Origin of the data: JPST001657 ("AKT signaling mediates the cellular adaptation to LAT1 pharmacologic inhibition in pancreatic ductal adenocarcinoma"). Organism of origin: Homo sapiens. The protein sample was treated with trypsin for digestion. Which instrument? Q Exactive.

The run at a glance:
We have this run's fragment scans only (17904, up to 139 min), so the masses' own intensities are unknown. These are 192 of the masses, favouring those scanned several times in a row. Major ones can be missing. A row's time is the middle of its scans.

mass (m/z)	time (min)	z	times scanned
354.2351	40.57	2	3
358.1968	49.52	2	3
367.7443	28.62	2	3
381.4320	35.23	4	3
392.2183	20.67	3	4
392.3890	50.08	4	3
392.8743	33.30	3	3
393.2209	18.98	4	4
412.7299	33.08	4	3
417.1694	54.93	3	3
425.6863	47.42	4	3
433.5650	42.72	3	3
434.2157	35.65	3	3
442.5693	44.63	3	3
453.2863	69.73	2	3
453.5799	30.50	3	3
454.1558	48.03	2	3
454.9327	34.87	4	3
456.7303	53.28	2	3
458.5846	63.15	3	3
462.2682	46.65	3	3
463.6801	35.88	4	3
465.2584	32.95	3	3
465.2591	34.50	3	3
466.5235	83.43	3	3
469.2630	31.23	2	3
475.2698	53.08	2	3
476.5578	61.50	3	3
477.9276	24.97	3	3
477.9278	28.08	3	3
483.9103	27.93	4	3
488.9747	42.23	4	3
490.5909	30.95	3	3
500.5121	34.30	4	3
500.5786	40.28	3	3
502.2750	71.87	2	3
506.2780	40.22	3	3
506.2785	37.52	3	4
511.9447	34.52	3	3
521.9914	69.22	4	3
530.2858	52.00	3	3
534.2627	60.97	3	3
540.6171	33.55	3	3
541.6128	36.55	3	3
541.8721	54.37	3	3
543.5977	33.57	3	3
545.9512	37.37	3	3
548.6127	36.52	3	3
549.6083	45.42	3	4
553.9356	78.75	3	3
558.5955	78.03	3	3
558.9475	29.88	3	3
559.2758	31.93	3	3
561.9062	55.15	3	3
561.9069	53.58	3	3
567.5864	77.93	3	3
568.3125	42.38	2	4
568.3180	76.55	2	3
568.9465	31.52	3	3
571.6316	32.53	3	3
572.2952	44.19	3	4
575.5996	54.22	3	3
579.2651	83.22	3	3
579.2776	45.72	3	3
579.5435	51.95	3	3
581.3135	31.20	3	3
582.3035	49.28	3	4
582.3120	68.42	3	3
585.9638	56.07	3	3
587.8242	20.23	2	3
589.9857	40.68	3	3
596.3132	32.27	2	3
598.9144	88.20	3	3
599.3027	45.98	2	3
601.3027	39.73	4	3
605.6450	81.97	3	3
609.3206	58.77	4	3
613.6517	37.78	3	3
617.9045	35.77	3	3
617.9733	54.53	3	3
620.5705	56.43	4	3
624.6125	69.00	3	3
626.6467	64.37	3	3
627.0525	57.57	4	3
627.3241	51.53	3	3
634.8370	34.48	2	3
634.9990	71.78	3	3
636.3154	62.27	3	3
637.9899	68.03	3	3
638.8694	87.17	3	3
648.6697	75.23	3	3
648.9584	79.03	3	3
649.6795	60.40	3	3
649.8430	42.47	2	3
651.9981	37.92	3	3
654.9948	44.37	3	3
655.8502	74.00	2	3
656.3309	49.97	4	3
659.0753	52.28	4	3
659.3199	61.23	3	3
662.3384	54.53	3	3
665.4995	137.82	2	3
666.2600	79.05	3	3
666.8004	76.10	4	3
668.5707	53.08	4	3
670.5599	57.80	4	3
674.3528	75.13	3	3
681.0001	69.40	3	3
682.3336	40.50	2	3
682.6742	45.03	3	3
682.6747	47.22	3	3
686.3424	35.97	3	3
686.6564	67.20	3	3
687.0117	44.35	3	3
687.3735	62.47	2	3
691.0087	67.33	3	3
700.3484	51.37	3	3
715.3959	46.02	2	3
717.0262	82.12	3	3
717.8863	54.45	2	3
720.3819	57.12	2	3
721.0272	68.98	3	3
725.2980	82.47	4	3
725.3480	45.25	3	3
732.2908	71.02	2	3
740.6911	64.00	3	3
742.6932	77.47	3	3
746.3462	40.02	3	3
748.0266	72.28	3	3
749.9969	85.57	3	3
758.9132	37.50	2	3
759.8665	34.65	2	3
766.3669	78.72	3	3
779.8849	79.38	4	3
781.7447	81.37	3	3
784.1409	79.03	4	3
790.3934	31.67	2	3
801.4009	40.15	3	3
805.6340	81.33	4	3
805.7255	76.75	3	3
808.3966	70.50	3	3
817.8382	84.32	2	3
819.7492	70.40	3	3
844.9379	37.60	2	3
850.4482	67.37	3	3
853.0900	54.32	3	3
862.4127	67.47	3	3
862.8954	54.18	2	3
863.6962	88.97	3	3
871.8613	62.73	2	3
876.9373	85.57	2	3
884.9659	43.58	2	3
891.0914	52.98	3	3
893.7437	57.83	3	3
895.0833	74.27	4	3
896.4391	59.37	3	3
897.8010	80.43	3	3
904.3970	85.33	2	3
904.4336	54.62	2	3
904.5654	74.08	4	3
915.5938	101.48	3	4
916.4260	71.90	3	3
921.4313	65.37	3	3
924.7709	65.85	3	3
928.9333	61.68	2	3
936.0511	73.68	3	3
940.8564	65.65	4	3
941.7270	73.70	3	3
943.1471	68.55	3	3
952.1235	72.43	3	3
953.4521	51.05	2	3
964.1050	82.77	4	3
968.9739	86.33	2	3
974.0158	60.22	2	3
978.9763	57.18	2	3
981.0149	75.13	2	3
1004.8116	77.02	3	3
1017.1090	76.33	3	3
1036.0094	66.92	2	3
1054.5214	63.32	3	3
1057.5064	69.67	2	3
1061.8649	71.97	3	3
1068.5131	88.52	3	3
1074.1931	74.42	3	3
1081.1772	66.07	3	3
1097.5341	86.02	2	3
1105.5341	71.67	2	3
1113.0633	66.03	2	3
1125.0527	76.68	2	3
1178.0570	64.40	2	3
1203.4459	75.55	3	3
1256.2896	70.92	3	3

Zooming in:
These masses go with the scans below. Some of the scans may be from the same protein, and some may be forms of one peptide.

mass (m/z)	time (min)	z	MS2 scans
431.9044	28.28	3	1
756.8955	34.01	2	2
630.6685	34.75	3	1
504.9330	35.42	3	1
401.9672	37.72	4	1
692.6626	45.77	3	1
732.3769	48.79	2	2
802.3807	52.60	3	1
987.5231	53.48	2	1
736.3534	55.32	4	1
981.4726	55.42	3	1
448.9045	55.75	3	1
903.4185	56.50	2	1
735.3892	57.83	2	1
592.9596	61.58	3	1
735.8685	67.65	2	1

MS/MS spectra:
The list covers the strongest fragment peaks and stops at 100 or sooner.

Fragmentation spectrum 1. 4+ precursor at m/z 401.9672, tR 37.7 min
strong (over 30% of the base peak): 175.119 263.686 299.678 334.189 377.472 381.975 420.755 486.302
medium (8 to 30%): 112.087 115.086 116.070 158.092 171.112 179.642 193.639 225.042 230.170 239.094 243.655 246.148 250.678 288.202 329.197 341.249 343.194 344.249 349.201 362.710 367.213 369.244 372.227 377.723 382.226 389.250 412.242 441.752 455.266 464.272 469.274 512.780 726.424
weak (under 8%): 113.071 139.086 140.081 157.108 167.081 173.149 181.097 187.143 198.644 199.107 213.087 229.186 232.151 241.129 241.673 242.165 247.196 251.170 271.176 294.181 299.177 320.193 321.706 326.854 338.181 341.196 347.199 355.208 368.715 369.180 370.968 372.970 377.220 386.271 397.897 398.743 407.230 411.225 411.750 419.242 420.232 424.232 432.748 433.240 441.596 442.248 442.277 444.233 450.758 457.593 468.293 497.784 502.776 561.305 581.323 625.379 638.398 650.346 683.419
Suggested sequence: [TMT6plex]-RPDS[Phospho]PTRPTLR
Match confidence: 0.98
Source protein: [F-actin]-monooxygenase MICAL3 (MICAL3, Q7RTP6)
Interpreted peaks: 112.087 -> imm R-NH3, 157.108 -> y1-H2O, 158.092 -> y1-NH3, 171.112 -> int. PT-CO, 175.119 -> y1, 181.097 -> int. PT-H2O, 193.639 -> b1++, 199.107 -> int. PT, 213.087 -> int. PD, 230.170 -> tag ion, 242.165 -> b2++, 243.655 -> y4++, 271.176 -> y2-NH3, 288.202 -> y2, 299.678 -> b3++, 321.706 -> y5++, 334.189 -> b4-H3PO4++, 355.208 -> int. PTR, 372.227 -> y6++, 377.472 -> precursor-H3PO4++++, 377.723 -> precursor-H3PO4++++ isotope, 386.271 -> b1, 389.250 -> y3, 411.750 -> y7-H2O++, 412.242 -> y7-NH3++, 420.755 -> y7++, 433.240 -> b6-H3PO4++, 455.266 -> y8-H3PO4++, 468.293 -> y4-H2O, 469.274 -> y4-NH3, 486.302 -> y4, 512.780 -> y9-H3PO4++, 561.305 -> y10-H3PO4++, 581.323 -> b3-NH3, 625.379 -> y5-NH3, 726.424 -> y6-NH3

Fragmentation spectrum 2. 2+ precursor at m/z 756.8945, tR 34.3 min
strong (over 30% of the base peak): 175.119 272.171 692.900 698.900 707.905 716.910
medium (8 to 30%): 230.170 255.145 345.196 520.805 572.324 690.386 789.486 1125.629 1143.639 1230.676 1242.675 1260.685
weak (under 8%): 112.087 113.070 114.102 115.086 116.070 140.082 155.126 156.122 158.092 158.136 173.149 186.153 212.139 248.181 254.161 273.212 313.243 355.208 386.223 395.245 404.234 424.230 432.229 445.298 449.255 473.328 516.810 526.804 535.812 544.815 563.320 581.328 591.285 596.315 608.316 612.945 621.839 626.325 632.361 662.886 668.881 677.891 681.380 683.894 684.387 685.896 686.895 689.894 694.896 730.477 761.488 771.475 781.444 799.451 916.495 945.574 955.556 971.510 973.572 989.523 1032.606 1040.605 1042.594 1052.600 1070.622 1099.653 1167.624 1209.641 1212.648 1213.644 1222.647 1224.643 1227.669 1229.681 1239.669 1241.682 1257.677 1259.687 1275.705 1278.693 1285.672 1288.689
Suggested sequence: [TMT6plex]-DSK[TMT6plex]PSST[Phospho]PR
Match confidence: 0.95
Source protein: Nucleophosmin (NPM1, P06748)
Interpreted peaks: 112.087 -> imm R-NH3, 158.092 -> y1-NH3, 175.119 -> y1, 230.170 -> tag ion, 254.161 -> y2-H2O, 255.145 -> y2-NH3, 272.171 -> y2, 345.196 -> b1, 355.208 -> y3-H3PO4, 404.234 -> a2, 432.229 -> b2, 445.298 -> int. SK[TMT6plex], 535.812 -> y8-H3PO4++, 572.324 -> b7-H3PO4++, 626.325 -> y6-H3PO4, 707.905 -> precursor-H3PO4++, 761.488 -> a3, 771.475 -> b3-H2O, 789.486 -> b3, 945.574 -> a5, 955.556 -> b5-H2O, 973.572 -> b5, 1042.594 -> b6-H2O, 1070.622 -> y8-H3PO4, 1143.639 -> b7-H3PO4

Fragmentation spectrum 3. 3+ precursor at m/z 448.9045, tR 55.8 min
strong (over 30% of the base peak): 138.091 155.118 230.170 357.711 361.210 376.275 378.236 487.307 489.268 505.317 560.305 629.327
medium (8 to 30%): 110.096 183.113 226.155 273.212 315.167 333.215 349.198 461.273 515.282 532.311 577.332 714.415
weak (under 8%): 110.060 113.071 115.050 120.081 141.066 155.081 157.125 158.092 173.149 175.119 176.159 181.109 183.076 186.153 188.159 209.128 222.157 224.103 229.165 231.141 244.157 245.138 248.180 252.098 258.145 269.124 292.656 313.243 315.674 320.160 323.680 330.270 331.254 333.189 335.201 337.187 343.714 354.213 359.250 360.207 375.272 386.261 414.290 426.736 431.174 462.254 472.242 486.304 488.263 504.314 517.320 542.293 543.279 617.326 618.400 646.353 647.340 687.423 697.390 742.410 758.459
Suggested sequence: [TMT6plex]-MQAS[Phospho]IEK[TMT6plex]
Match confidence: 0.99
Source protein: Nucleophosmin (NPM1, P06748)
Interpreted peaks: 230.170 -> tag ion, 244.157 -> y2-H2O++, 333.215 -> a1, 359.250 -> y1-NH3, 361.210 -> b1, 376.275 -> y1, 461.273 -> a2, 472.242 -> b2-NH3, 487.307 -> y2-H2O, 489.268 -> b2, 505.317 -> y2, 532.311 -> a3, 542.293 -> b3-H2O, 543.279 -> b3-NH3, 560.305 -> b3, 618.400 -> y3, 629.327 -> b4-H3PO4, 687.423 -> y4-H3PO4, 742.410 -> b5-H3PO4, 758.459 -> y5-H3PO4

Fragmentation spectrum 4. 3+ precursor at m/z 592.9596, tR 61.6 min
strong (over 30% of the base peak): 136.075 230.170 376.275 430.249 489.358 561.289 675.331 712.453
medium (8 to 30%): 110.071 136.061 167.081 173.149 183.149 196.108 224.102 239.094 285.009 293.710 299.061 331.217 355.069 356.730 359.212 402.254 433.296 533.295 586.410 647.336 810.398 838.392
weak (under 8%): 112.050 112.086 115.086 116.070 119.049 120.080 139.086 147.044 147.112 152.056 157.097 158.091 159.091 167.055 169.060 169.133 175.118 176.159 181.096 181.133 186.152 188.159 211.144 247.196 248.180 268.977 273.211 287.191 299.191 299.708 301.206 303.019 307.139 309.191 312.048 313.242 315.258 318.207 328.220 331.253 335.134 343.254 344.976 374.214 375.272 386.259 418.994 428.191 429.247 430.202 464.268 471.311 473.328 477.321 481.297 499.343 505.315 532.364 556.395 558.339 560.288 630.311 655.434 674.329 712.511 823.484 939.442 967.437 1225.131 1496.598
Suggested sequence: [TMT6plex]-EAMNYEGS[Phospho]PIK[TMT6plex]
Match confidence: 0.99
Source protein: Nucleophosmin (NPM1, P06748)
Interpreted peaks: 136.075 -> imm Y, 183.149 -> int. PI-CO, 211.144 -> int. PI, 230.170 -> tag ion, 293.710 -> y3++, 328.220 -> y4-H3PO4++, 331.217 -> a1, 356.730 -> y5-H3PO4++, 359.212 -> b1, 376.275 -> y1, 402.254 -> a2, 430.249 -> b2, 489.358 -> y2, 533.295 -> a3, 561.289 -> b3, 586.410 -> y3, 647.336 -> a4, 655.434 -> y4-H3PO4, 675.331 -> b4, 712.453 -> y5-H3PO4, 810.398 -> a5, 838.392 -> b5, 939.442 -> a6, 967.437 -> b6

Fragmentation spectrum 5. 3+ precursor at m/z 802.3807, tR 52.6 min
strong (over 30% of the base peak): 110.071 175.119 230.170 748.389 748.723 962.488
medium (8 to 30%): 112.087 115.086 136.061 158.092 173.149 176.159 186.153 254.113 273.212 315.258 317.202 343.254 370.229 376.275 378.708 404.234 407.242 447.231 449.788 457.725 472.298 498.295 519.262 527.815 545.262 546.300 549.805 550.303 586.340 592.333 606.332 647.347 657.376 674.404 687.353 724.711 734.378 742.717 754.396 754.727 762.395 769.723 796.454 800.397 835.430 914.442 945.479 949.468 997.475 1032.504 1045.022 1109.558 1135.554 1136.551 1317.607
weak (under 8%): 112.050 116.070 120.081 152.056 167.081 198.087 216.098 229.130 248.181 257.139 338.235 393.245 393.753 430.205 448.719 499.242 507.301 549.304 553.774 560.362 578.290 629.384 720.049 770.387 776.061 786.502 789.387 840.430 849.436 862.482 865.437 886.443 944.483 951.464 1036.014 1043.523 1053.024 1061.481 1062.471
Suggested sequence: [TMT6plex]-LENARLS[Phospho]SEM[Oxidation]NTSTVNSAR
Match confidence: 0.65
Close rivals: [TMT6plex]-LENARLSS[Phospho]EM[Oxidation]NTSTVNSAR (prob. 0.30)
Source protein: Lamin-B1 (LMNB1, P20700)
Interpreted peaks (best match): 112.087 -> imm R-NH3, 158.092 -> y1-NH3, 175.119 -> y1, 229.130 -> y2-NH3, 230.170 -> tag ion, 315.258 -> a1, 343.254 -> b1, 407.242 -> b5++, 430.205 -> y4-NH3, 447.231 -> y4, 472.298 -> b2, 498.295 -> b7-H3PO4++, 546.300 -> y5, 586.340 -> b3, 606.332 -> b9-H3PO4++, 629.384 -> a4, 647.347 -> y6, 657.376 -> b4, 734.378 -> y7, 769.723 -> precursor-H3PO4+++, 796.454 -> b5-NH3, 835.430 -> y8, 949.468 -> y9, 1032.504 -> y10-CH4SO

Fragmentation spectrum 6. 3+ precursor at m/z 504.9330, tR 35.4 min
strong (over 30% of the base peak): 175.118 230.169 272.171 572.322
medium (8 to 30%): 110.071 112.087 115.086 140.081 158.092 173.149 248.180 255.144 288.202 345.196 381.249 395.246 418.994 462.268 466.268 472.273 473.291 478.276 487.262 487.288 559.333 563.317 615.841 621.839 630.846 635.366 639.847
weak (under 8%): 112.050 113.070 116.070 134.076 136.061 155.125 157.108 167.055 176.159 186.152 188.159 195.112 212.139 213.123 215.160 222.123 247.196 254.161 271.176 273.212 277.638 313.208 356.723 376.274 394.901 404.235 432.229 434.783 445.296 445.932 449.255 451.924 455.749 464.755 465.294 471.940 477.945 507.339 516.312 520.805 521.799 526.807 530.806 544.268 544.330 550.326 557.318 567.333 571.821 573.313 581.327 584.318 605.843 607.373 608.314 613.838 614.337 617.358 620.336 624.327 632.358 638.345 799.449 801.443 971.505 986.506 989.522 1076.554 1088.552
The same neutral mass as scan 2, at another charge. Shared peaks include scan 2's b1, b2, y1 and y2.
Suggested sequence: [TMT6plex]-DSK[TMT6plex]PSST[Phospho]PR
Match confidence: 0.80
Close rivals: [TMT6plex]-DSK[TMT6plex]PSS[Phospho]TPR (prob. 0.10); [TMT6plex]-DSK[TMT6plex]PS[Phospho]STPR (prob. 0.05)
Source protein: Nucleophosmin (NPM1, P06748)
Interpreted peaks (best match): 112.087 -> imm R-NH3, 157.108 -> y1-H2O, 158.092 -> y1-NH3, 175.118 -> y1, 230.169 -> tag ion, 254.161 -> y2-H2O, 255.144 -> y2-NH3, 272.171 -> y2, 345.196 -> b1, 395.246 -> b3++, 404.235 -> a2, 432.229 -> b2, 472.273 -> precursor-H3PO4+++, 487.288 -> b5++, 521.799 -> b6-H2O++, 530.806 -> b6++, 572.322 -> b7-H3PO4++

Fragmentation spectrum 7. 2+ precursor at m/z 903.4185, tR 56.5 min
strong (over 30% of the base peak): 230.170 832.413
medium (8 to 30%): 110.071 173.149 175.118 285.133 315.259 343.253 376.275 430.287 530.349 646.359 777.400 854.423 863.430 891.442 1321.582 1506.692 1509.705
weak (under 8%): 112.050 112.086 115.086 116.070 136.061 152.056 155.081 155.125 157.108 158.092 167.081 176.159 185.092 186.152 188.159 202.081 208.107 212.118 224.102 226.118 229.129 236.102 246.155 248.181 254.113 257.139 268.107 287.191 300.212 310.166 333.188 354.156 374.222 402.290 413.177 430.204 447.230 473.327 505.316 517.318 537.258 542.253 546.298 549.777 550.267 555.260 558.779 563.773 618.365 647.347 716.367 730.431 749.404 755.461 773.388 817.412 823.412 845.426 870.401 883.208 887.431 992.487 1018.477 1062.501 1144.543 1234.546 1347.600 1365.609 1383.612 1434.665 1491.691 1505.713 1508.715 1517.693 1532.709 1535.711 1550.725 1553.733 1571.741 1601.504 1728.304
Suggested sequence: [TMT6plex]-LSSEMNTS[Phospho]TVNSAR
Match confidence: 0.95
Source protein: Lamin-B1 (LMNB1, P20700)
Interpreted peaks: 112.086 -> imm R-NH3, 157.108 -> y1-H2O, 158.092 -> y1-NH3, 175.118 -> y1, 229.129 -> y2-NH3, 230.170 -> tag ion, 246.155 -> y2, 315.259 -> a1, 333.188 -> y3, 343.253 -> b1, 402.290 -> a2, 430.204 -> y4-NH3, 430.287 -> b2, 447.230 -> y4, 517.318 -> b3, 546.298 -> y5, 618.365 -> a4, 646.359 -> b4, 647.347 -> y6, 716.367 -> y7-H3PO4, 749.404 -> a5, 777.400 -> b5, 817.412 -> y8-H3PO4, 854.423 -> precursor-H3PO4++, 891.442 -> b6, 992.487 -> b7, 1062.501 -> y10-H3PO4, 1365.609 -> y13-H3PO4

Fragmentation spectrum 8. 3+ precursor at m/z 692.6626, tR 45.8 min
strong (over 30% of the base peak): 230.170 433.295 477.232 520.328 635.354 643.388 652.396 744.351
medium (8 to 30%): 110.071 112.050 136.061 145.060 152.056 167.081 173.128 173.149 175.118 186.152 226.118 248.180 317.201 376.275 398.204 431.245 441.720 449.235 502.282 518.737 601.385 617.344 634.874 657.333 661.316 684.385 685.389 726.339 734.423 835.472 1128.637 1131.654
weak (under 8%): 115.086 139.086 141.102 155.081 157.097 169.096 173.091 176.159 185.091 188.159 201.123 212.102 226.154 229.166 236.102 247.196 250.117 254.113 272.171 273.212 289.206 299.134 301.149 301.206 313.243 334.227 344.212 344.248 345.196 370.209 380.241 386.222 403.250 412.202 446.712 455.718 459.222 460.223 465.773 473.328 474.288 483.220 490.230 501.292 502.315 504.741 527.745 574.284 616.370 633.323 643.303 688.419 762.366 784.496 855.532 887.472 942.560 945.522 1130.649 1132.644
Suggested sequence: [TMT6plex]-SC[Carbamidomethyl]PSTPS[Phospho]SGATVDSGK[TMT6plex]
Match confidence: 0.40
Close rivals: [TMT6plex]-SC[Carbamidomethyl]PST[Phospho]PSSGATVDSGK[TMT6plex] (prob. 0.30); [TMT6plex]-SC[Carbamidomethyl]PSTPSS[Phospho]GATVDSGK[TMT6plex] (prob. 0.25)
Source protein: [F-actin]-monooxygenase MICAL3 (MICAL3, Q7RTP6)
Interpreted peaks (best match): 230.170 -> tag ion, 289.206 -> a1, 317.201 -> b1, 376.275 -> y1, 433.295 -> y2, 449.235 -> a2, 459.222 -> b2-H2O, 477.232 -> b2, 502.315 -> y3-H2O, 520.328 -> y3, 574.284 -> b3, 617.344 -> y4-H2O, 633.323 -> a4, 635.354 -> y4, 643.303 -> b4-H2O, 661.316 -> b4, 734.423 -> y5, 744.351 -> b5-H2O, 762.366 -> b5, 835.472 -> y6, 945.522 -> y8-H2O

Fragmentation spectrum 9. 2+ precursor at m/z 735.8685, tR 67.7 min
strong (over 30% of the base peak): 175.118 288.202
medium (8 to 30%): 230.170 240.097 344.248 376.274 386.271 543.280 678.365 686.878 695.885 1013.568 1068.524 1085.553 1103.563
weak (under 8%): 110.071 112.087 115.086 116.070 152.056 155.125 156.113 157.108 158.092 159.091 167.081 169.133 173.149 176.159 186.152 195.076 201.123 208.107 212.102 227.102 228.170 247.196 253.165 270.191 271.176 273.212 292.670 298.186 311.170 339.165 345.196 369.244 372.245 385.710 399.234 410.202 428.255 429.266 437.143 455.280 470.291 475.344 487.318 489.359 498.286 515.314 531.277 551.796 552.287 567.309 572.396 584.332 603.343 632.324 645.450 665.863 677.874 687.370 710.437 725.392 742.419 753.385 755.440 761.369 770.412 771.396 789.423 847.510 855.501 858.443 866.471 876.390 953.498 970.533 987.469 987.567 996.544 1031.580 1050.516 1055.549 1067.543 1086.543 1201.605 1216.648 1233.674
Suggested sequence: [TMT6plex]-RES[Phospho]WISDIR
Match confidence: 0.99
Source protein: Coronin-7 (CORO7, P57737)
Interpreted peaks: 112.087 -> imm R-NH3, 157.108 -> y1-H2O, 158.092 -> y1-NH3, 159.091 -> imm W, 175.118 -> y1, 201.123 -> int. IS, 230.170 -> tag ion, 270.191 -> y2-H2O, 271.176 -> y2-NH3, 288.202 -> y2, 385.710 -> b4-H3PO4++, 386.271 -> b1, 487.318 -> a2, 498.286 -> b2-NH3, 515.314 -> b2, 543.280 -> b7-H3PO4++, 584.332 -> b3-H3PO4, 603.343 -> y5, 686.878 -> precursor-H3PO4++, 770.412 -> b4-H3PO4, 789.423 -> y6, 858.443 -> y7-H3PO4, 970.533 -> b6-H3PO4, 1085.553 -> b7-H3PO4

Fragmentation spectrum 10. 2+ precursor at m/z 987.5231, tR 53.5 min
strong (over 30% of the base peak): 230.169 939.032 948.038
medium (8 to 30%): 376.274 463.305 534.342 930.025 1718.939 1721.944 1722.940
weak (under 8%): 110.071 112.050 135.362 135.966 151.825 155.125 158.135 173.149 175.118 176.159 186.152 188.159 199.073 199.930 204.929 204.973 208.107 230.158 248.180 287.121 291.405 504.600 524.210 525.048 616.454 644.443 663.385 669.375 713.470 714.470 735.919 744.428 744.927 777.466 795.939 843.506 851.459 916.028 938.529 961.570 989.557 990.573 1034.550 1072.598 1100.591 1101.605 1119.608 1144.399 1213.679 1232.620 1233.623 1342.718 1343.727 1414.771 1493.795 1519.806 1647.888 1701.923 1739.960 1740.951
Suggested sequence: [TMT6plex]-GK[TMT6plex]S[Phospho]EEELEASK[TMT6plex]
Match confidence: 0.99
Source protein: [F-actin]-monooxygenase MICAL3 (MICAL3, Q7RTP6)
Interpreted peaks: 230.169 -> tag ion, 376.274 -> y1, 463.305 -> y2, 534.342 -> y3, 616.454 -> a2, 644.443 -> b2, 663.385 -> y4, 713.470 -> b3-H3PO4, 938.529 -> precursor-H3PO4++, 1034.550 -> y7, 1100.591 -> b6-H3PO4, 1213.679 -> b7-H3PO4, 1232.620 -> y9-H3PO4, 1233.623 -> y9-H3PO4 isotope, 1342.718 -> b8-H3PO4, 1343.727 -> b8-H3PO4 isotope

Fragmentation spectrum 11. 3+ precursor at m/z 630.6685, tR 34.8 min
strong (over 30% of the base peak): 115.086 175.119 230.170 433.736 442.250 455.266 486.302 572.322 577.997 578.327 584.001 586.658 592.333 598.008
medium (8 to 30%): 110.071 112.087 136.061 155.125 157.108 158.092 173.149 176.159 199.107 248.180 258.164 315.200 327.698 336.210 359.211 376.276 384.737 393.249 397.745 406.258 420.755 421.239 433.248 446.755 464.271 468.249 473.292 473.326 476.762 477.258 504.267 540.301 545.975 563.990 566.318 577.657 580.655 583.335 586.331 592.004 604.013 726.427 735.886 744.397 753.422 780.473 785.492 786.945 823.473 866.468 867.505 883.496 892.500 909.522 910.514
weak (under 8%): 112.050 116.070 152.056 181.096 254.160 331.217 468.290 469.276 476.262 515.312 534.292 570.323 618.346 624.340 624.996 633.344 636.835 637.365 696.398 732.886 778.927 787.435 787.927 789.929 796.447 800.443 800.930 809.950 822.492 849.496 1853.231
Compared with scan 1, the neutral mass is about 285.14 Da heavier. The peaks in common include scan 1's y1, y4 and y7++. Shifted by that mass, divided by the ion's charge: that scan's b1++ to 336.210 (b3++ here), b2++ to 384.737 (b4++ here), b3++ to 442.250 (b5++ here).
Suggested sequence: [TMT6plex]-ERRPDS[Phospho]PTRPTLR
Match confidence: 0.99
Source protein: [F-actin]-monooxygenase MICAL3 (MICAL3, Q7RTP6)
Interpreted peaks: 112.087 -> imm R-NH3, 157.108 -> y1-H2O, 158.092 -> y1-NH3, 175.119 -> y1, 230.170 -> tag ion, 327.698 -> b3-NH3++, 331.217 -> a1, 336.210 -> b3++, 359.211 -> b1, 384.737 -> b4++, 420.755 -> y7++, 433.248 -> b5-H2O++, 433.736 -> b5-NH3++, 442.250 -> b5++, 455.266 -> y8-H3PO4++, 468.290 -> y4-H2O, 469.276 -> y4-NH3, 476.762 -> b6-H3PO4++, 486.302 -> y4, 515.312 -> b2, 598.008 -> precursor-H3PO4+++, 624.996 -> precursor-NH3+++, 726.427 -> y6-NH3, 822.492 -> y7-H2O, 823.473 -> y7-NH3, 866.468 -> b5-NH3, 883.496 -> b5, 909.522 -> y8-H3PO4

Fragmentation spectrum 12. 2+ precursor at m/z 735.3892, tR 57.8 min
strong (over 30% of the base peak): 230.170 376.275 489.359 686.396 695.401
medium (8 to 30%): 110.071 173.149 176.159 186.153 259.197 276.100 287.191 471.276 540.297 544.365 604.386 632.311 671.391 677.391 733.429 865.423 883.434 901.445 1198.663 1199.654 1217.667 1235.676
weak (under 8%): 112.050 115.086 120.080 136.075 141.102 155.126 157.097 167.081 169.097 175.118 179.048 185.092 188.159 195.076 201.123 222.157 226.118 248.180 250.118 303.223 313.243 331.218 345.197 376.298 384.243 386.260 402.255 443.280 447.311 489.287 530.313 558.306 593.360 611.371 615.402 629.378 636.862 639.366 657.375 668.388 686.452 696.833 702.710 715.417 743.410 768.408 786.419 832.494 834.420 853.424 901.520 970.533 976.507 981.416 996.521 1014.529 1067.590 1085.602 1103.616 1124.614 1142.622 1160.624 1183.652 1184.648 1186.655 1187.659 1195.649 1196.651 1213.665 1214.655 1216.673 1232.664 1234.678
Suggested sequence: [TMT6plex]-GPSS[Phospho]VEDIK[TMT6plex]
Match confidence: 0.99
Source protein: Nucleophosmin (NPM1, P06748)
Interpreted peaks: 230.170 -> tag ion, 259.197 -> a1, 287.191 -> b1, 376.275 -> y1, 384.243 -> b2, 443.280 -> a3, 471.276 -> b3, 489.359 -> y2, 540.297 -> b4-H3PO4, 604.386 -> y3, 639.366 -> b5-H3PO4, 686.396 -> precursor-H3PO4++, 715.417 -> y4-H2O, 733.429 -> y4, 768.408 -> b6-H3PO4, 832.494 -> y5, 883.434 -> b7-H3PO4, 901.520 -> y6-H3PO4, 981.416 -> b7, 996.521 -> b8-H3PO4, 1085.602 -> y8-H3PO4

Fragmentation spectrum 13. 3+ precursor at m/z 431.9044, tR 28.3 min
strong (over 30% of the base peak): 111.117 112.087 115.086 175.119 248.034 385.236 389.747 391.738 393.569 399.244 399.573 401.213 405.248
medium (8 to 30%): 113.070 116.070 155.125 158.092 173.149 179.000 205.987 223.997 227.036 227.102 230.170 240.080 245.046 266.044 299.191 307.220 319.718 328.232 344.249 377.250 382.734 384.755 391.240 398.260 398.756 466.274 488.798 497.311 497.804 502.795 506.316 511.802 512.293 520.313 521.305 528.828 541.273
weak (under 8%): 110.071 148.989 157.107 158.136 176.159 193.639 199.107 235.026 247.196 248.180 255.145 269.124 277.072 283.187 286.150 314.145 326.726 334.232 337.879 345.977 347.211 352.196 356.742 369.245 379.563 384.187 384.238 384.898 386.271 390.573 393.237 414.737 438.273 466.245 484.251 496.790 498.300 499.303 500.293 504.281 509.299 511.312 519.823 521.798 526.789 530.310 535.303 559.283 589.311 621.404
Suggested sequence: [TMT6plex]-RLRGT[Phospho]PER
Match confidence: 0.99
Source protein: [F-actin]-monooxygenase MICAL3 (MICAL3, Q7RTP6)
Interpreted peaks: 112.087 -> imm R-NH3, 157.107 -> y1-H2O, 158.092 -> y1-NH3, 175.119 -> y1, 193.639 -> b1++, 230.170 -> tag ion, 286.150 -> y2-H2O, 319.718 -> b3-NH3++, 328.232 -> b3++, 356.742 -> b4++, 384.187 -> y3-NH3, 386.271 -> b1, 398.260 -> b5-H3PO4++, 399.244 -> precursor-H3PO4+++, 401.213 -> y3, 484.251 -> y4-H3PO4, 511.312 -> b7-H3PO4++, 541.273 -> y5-H3PO4

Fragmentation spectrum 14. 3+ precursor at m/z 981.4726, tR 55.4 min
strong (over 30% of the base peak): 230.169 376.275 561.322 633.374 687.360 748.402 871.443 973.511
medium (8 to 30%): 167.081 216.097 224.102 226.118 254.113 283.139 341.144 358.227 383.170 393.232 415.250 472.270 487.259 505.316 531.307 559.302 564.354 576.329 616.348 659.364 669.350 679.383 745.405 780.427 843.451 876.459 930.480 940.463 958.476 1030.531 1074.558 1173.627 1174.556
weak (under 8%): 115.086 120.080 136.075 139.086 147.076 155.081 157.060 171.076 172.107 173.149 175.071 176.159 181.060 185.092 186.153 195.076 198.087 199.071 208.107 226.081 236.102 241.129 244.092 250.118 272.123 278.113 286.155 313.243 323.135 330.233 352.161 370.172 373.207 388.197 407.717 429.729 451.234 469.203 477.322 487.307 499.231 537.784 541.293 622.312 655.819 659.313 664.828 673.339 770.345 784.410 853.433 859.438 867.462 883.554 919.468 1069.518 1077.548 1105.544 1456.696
Suggested sequence: [TMT6plex]-QGGSQPSSFS[Phospho]PGQSQVTPQDQEK[TMT6plex]
Match confidence: 0.98
Source protein: Cleavage stimulation factor subunit 2 tau variant (CSTF2T, Q9H0L4)
Interpreted peaks: 120.080 -> imm F, 147.076 -> int. SS-CO, 155.081 -> int. PG, 157.060 -> int. SS-H2O, 167.081 -> int. PS-H2O, 175.071 -> int. SS, 185.092 -> int. PS, 198.087 -> int. SQ-H2O, 216.097 -> int. SQ, 226.118 -> int. QP, 230.169 -> tag ion, 244.092 -> int. QD, 254.113 -> int. PSS-H2O, 272.123 -> int. PSS, 283.139 -> int. PGQ, 330.233 -> a1, 341.144 -> int. PQD, 358.227 -> b1, 370.172 -> int. GSQP, 376.275 -> y1, 415.250 -> b2, 429.729 -> y5-H2O++, 469.203 -> int. PQDQ, 472.270 -> b3, 487.259 -> y6++, 487.307 -> y2-H2O, 505.316 -> y2, 531.307 -> a4, 537.784 -> y7++, 541.293 -> b4-H2O, 559.302 -> b4, 616.348 -> y3-NH3, 633.374 -> y3, 659.364 -> a5, 669.350 -> b5-H2O, 687.360 -> b5, 748.402 -> y4, 784.410 -> b6, 843.451 -> a7, 853.433 -> b7-H2O, 859.438 -> y5-NH3, 871.443 -> b7, 876.459 -> y5, 930.480 -> a8, 940.463 -> b8-H2O, 958.476 -> b8, 973.511 -> y6, 1074.558 -> y7, 1077.548 -> a9, 1105.544 -> b9, 1173.627 -> y8, 1174.556 -> b10-H3PO4, 1456.696 -> b13-H3PO4

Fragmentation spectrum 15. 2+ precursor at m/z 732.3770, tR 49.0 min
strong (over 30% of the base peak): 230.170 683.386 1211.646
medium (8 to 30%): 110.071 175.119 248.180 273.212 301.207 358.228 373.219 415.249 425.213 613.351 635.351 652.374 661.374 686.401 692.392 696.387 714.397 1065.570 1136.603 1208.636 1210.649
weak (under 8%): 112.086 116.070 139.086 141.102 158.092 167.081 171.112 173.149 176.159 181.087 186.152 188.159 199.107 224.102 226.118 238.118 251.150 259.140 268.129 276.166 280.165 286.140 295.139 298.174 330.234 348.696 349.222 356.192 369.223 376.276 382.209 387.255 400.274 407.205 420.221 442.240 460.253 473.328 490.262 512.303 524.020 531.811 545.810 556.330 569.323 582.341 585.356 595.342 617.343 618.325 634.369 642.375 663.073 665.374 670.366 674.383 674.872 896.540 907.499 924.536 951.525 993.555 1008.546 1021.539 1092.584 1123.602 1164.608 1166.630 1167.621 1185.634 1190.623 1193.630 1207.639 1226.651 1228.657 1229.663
Suggested sequence: [TMT6plex]-AGGPTTPLS[Phospho]PTR
Match confidence: 0.99
Source protein: Lamin-B1 (LMNB1, P20700)
Interpreted peaks: 112.086 -> imm R-NH3, 158.092 -> y1-NH3, 171.112 -> int. PT-CO, 175.119 -> y1, 199.107 -> int. PT, 230.170 -> tag ion, 259.140 -> y2-NH3, 273.212 -> a1, 276.166 -> y2, 301.207 -> b1, 330.234 -> a2, 356.192 -> y3-NH3, 358.228 -> b2, 373.219 -> y3, 387.255 -> a3, 415.249 -> b3, 442.240 -> y4-H3PO4, 512.303 -> b4, 585.356 -> a5, 595.342 -> b5-H2O, 613.351 -> b5, 652.374 -> y6-H3PO4, 683.386 -> precursor-H3PO4++, 686.401 -> a6, 696.387 -> b6-H2O, 714.397 -> b6, 896.540 -> a8, 924.536 -> b8, 951.525 -> y9-H3PO4, 993.555 -> b9-H3PO4, 1008.546 -> y10-H3PO4, 1065.570 -> y11-H3PO4

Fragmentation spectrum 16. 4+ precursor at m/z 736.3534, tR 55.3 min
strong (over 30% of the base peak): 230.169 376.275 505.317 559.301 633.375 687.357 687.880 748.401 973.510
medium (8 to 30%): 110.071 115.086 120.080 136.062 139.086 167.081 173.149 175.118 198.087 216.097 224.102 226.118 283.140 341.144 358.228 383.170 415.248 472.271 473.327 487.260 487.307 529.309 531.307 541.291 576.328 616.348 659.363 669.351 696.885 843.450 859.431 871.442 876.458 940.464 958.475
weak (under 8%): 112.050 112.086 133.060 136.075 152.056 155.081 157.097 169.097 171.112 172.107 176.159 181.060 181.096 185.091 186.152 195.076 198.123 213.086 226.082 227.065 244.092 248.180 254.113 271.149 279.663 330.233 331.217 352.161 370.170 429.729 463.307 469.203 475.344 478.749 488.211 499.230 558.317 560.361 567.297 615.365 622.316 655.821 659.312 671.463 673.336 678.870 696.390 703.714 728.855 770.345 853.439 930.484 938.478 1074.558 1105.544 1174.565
Same neutral mass as scan 14, at another charge and at about the same time. The peaks in common include that scan's y1, y2, y3, y4, y5, y6, y6++ and y7.
Suggested sequence: [TMT6plex]-QGGSQPSSFS[Phospho]PGQSQVTPQDQEK[TMT6plex]
Match confidence: 0.90
Close rivals: [TMT6plex]-QGGSQPSSFSPGQS[Phospho]QVTPQDQEK[TMT6plex] (prob. 0.05)
Source protein: Cleavage stimulation factor subunit 2 tau variant (CSTF2T, Q9H0L4)
Interpreted peaks (best match): 120.080 -> imm F, 155.081 -> int. PG, 157.097 -> int. PS-CO, 167.081 -> int. PS-H2O, 185.091 -> int. PS, 198.087 -> int. SQ-H2O, 198.123 -> int. QP-CO, 216.097 -> int. SQ, 226.118 -> int. QP, 230.169 -> tag ion, 244.092 -> int. QD, 283.140 -> int. PGQ, 330.233 -> a1, 341.144 -> int. PQD, 358.228 -> b1, 370.170 -> int. GSQP, 376.275 -> y1, 415.248 -> b2, 429.729 -> y5-H2O++, 469.203 -> int. PQDQ, 472.271 -> b3, 478.749 -> y6-NH3++, 487.260 -> y6++, 487.307 -> y2-H2O, 505.317 -> y2, 531.307 -> a4, 541.291 -> b4-H2O, 559.301 -> b4, 615.365 -> y3-H2O, 616.348 -> y3-NH3, 633.375 -> y3, 659.363 -> a5, 669.351 -> b5-H2O, 687.357 -> b5, 748.401 -> y4, 843.450 -> a7, 853.439 -> b7-H2O, 859.431 -> y5-NH3, 871.442 -> b7, 876.458 -> y5, 930.484 -> a8, 940.464 -> b8-H2O, 958.475 -> b8, 973.510 -> y6, 1074.558 -> y7, 1105.544 -> b9, 1174.565 -> b10-H3PO4

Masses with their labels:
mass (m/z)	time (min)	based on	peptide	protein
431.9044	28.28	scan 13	[TMT6plex]-RLRGT[Phospho]PER	MICAL3
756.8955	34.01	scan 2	[TMT6plex]-DSK[TMT6plex]PSST[Phospho]PR	NPM1
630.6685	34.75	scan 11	[TMT6plex]-ERRPDS[Phospho]PTRPTLR	MICAL3
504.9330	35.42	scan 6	[TMT6plex]-DSK[TMT6plex]PSST[Phospho]PR (site uncertain)	NPM1
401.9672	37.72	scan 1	[TMT6plex]-RPDS[Phospho]PTRPTLR	MICAL3
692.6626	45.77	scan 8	[TMT6plex]-SC[Carbamidomethyl]PSTPS[Phospho]SGATVDSGK[TMT6plex] (site uncertain)	MICAL3
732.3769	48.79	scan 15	[TMT6plex]-AGGPTTPLS[Phospho]PTR	LMNB1
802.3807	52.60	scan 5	[TMT6plex]-LENARLS[Phospho]SEM[Oxidation]NTSTVNSAR (site uncertain)	LMNB1
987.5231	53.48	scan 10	[TMT6plex]-GK[TMT6plex]S[Phospho]EEELEASK[TMT6plex]	MICAL3
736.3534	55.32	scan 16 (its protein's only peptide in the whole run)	[TMT6plex]-QGGSQPSSFS[Phospho]PGQSQVTPQDQEK[TMT6plex] (site uncertain)	CSTF2T (rests on one peptide)
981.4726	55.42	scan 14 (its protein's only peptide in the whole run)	[TMT6plex]-QGGSQPSSFS[Phospho]PGQSQVTPQDQEK[TMT6plex]	CSTF2T (rests on one peptide)
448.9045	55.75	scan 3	[TMT6plex]-MQAS[Phospho]IEK[TMT6plex]	NPM1
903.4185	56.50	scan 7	[TMT6plex]-LSSEMNTS[Phospho]TVNSAR	LMNB1
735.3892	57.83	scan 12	[TMT6plex]-GPSS[Phospho]VEDIK[TMT6plex]	NPM1
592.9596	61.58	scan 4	[TMT6plex]-EAMNYEGS[Phospho]PIK[TMT6plex]	NPM1
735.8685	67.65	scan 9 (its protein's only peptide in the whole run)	[TMT6plex]-RES[Phospho]WISDIR	CORO7 (rests on one peptide)

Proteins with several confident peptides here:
- Scans 1, 8, 10, 11 and 13: 5 peptides of [F-actin]-monooxygenase MICAL3 (MICAL3, Q7RTP6). These scans cover residues 883-890, 975-985, 1644-1656 and 1759-1774 of its 2002 residues.
- Scans 2, 3, 4, 6 and 12: 4 peptides of Nucleophosmin (NPM1, P06748). These scans cover residues 63-73, 213-221, 240-248 and 251-257 of its 294 residues.
- Scans 5, 7 and 15: 3 peptides of Lamin-B1 (LMNB1, P20700). These scans cover residues 15-26 and 272-290 of its 586 residues.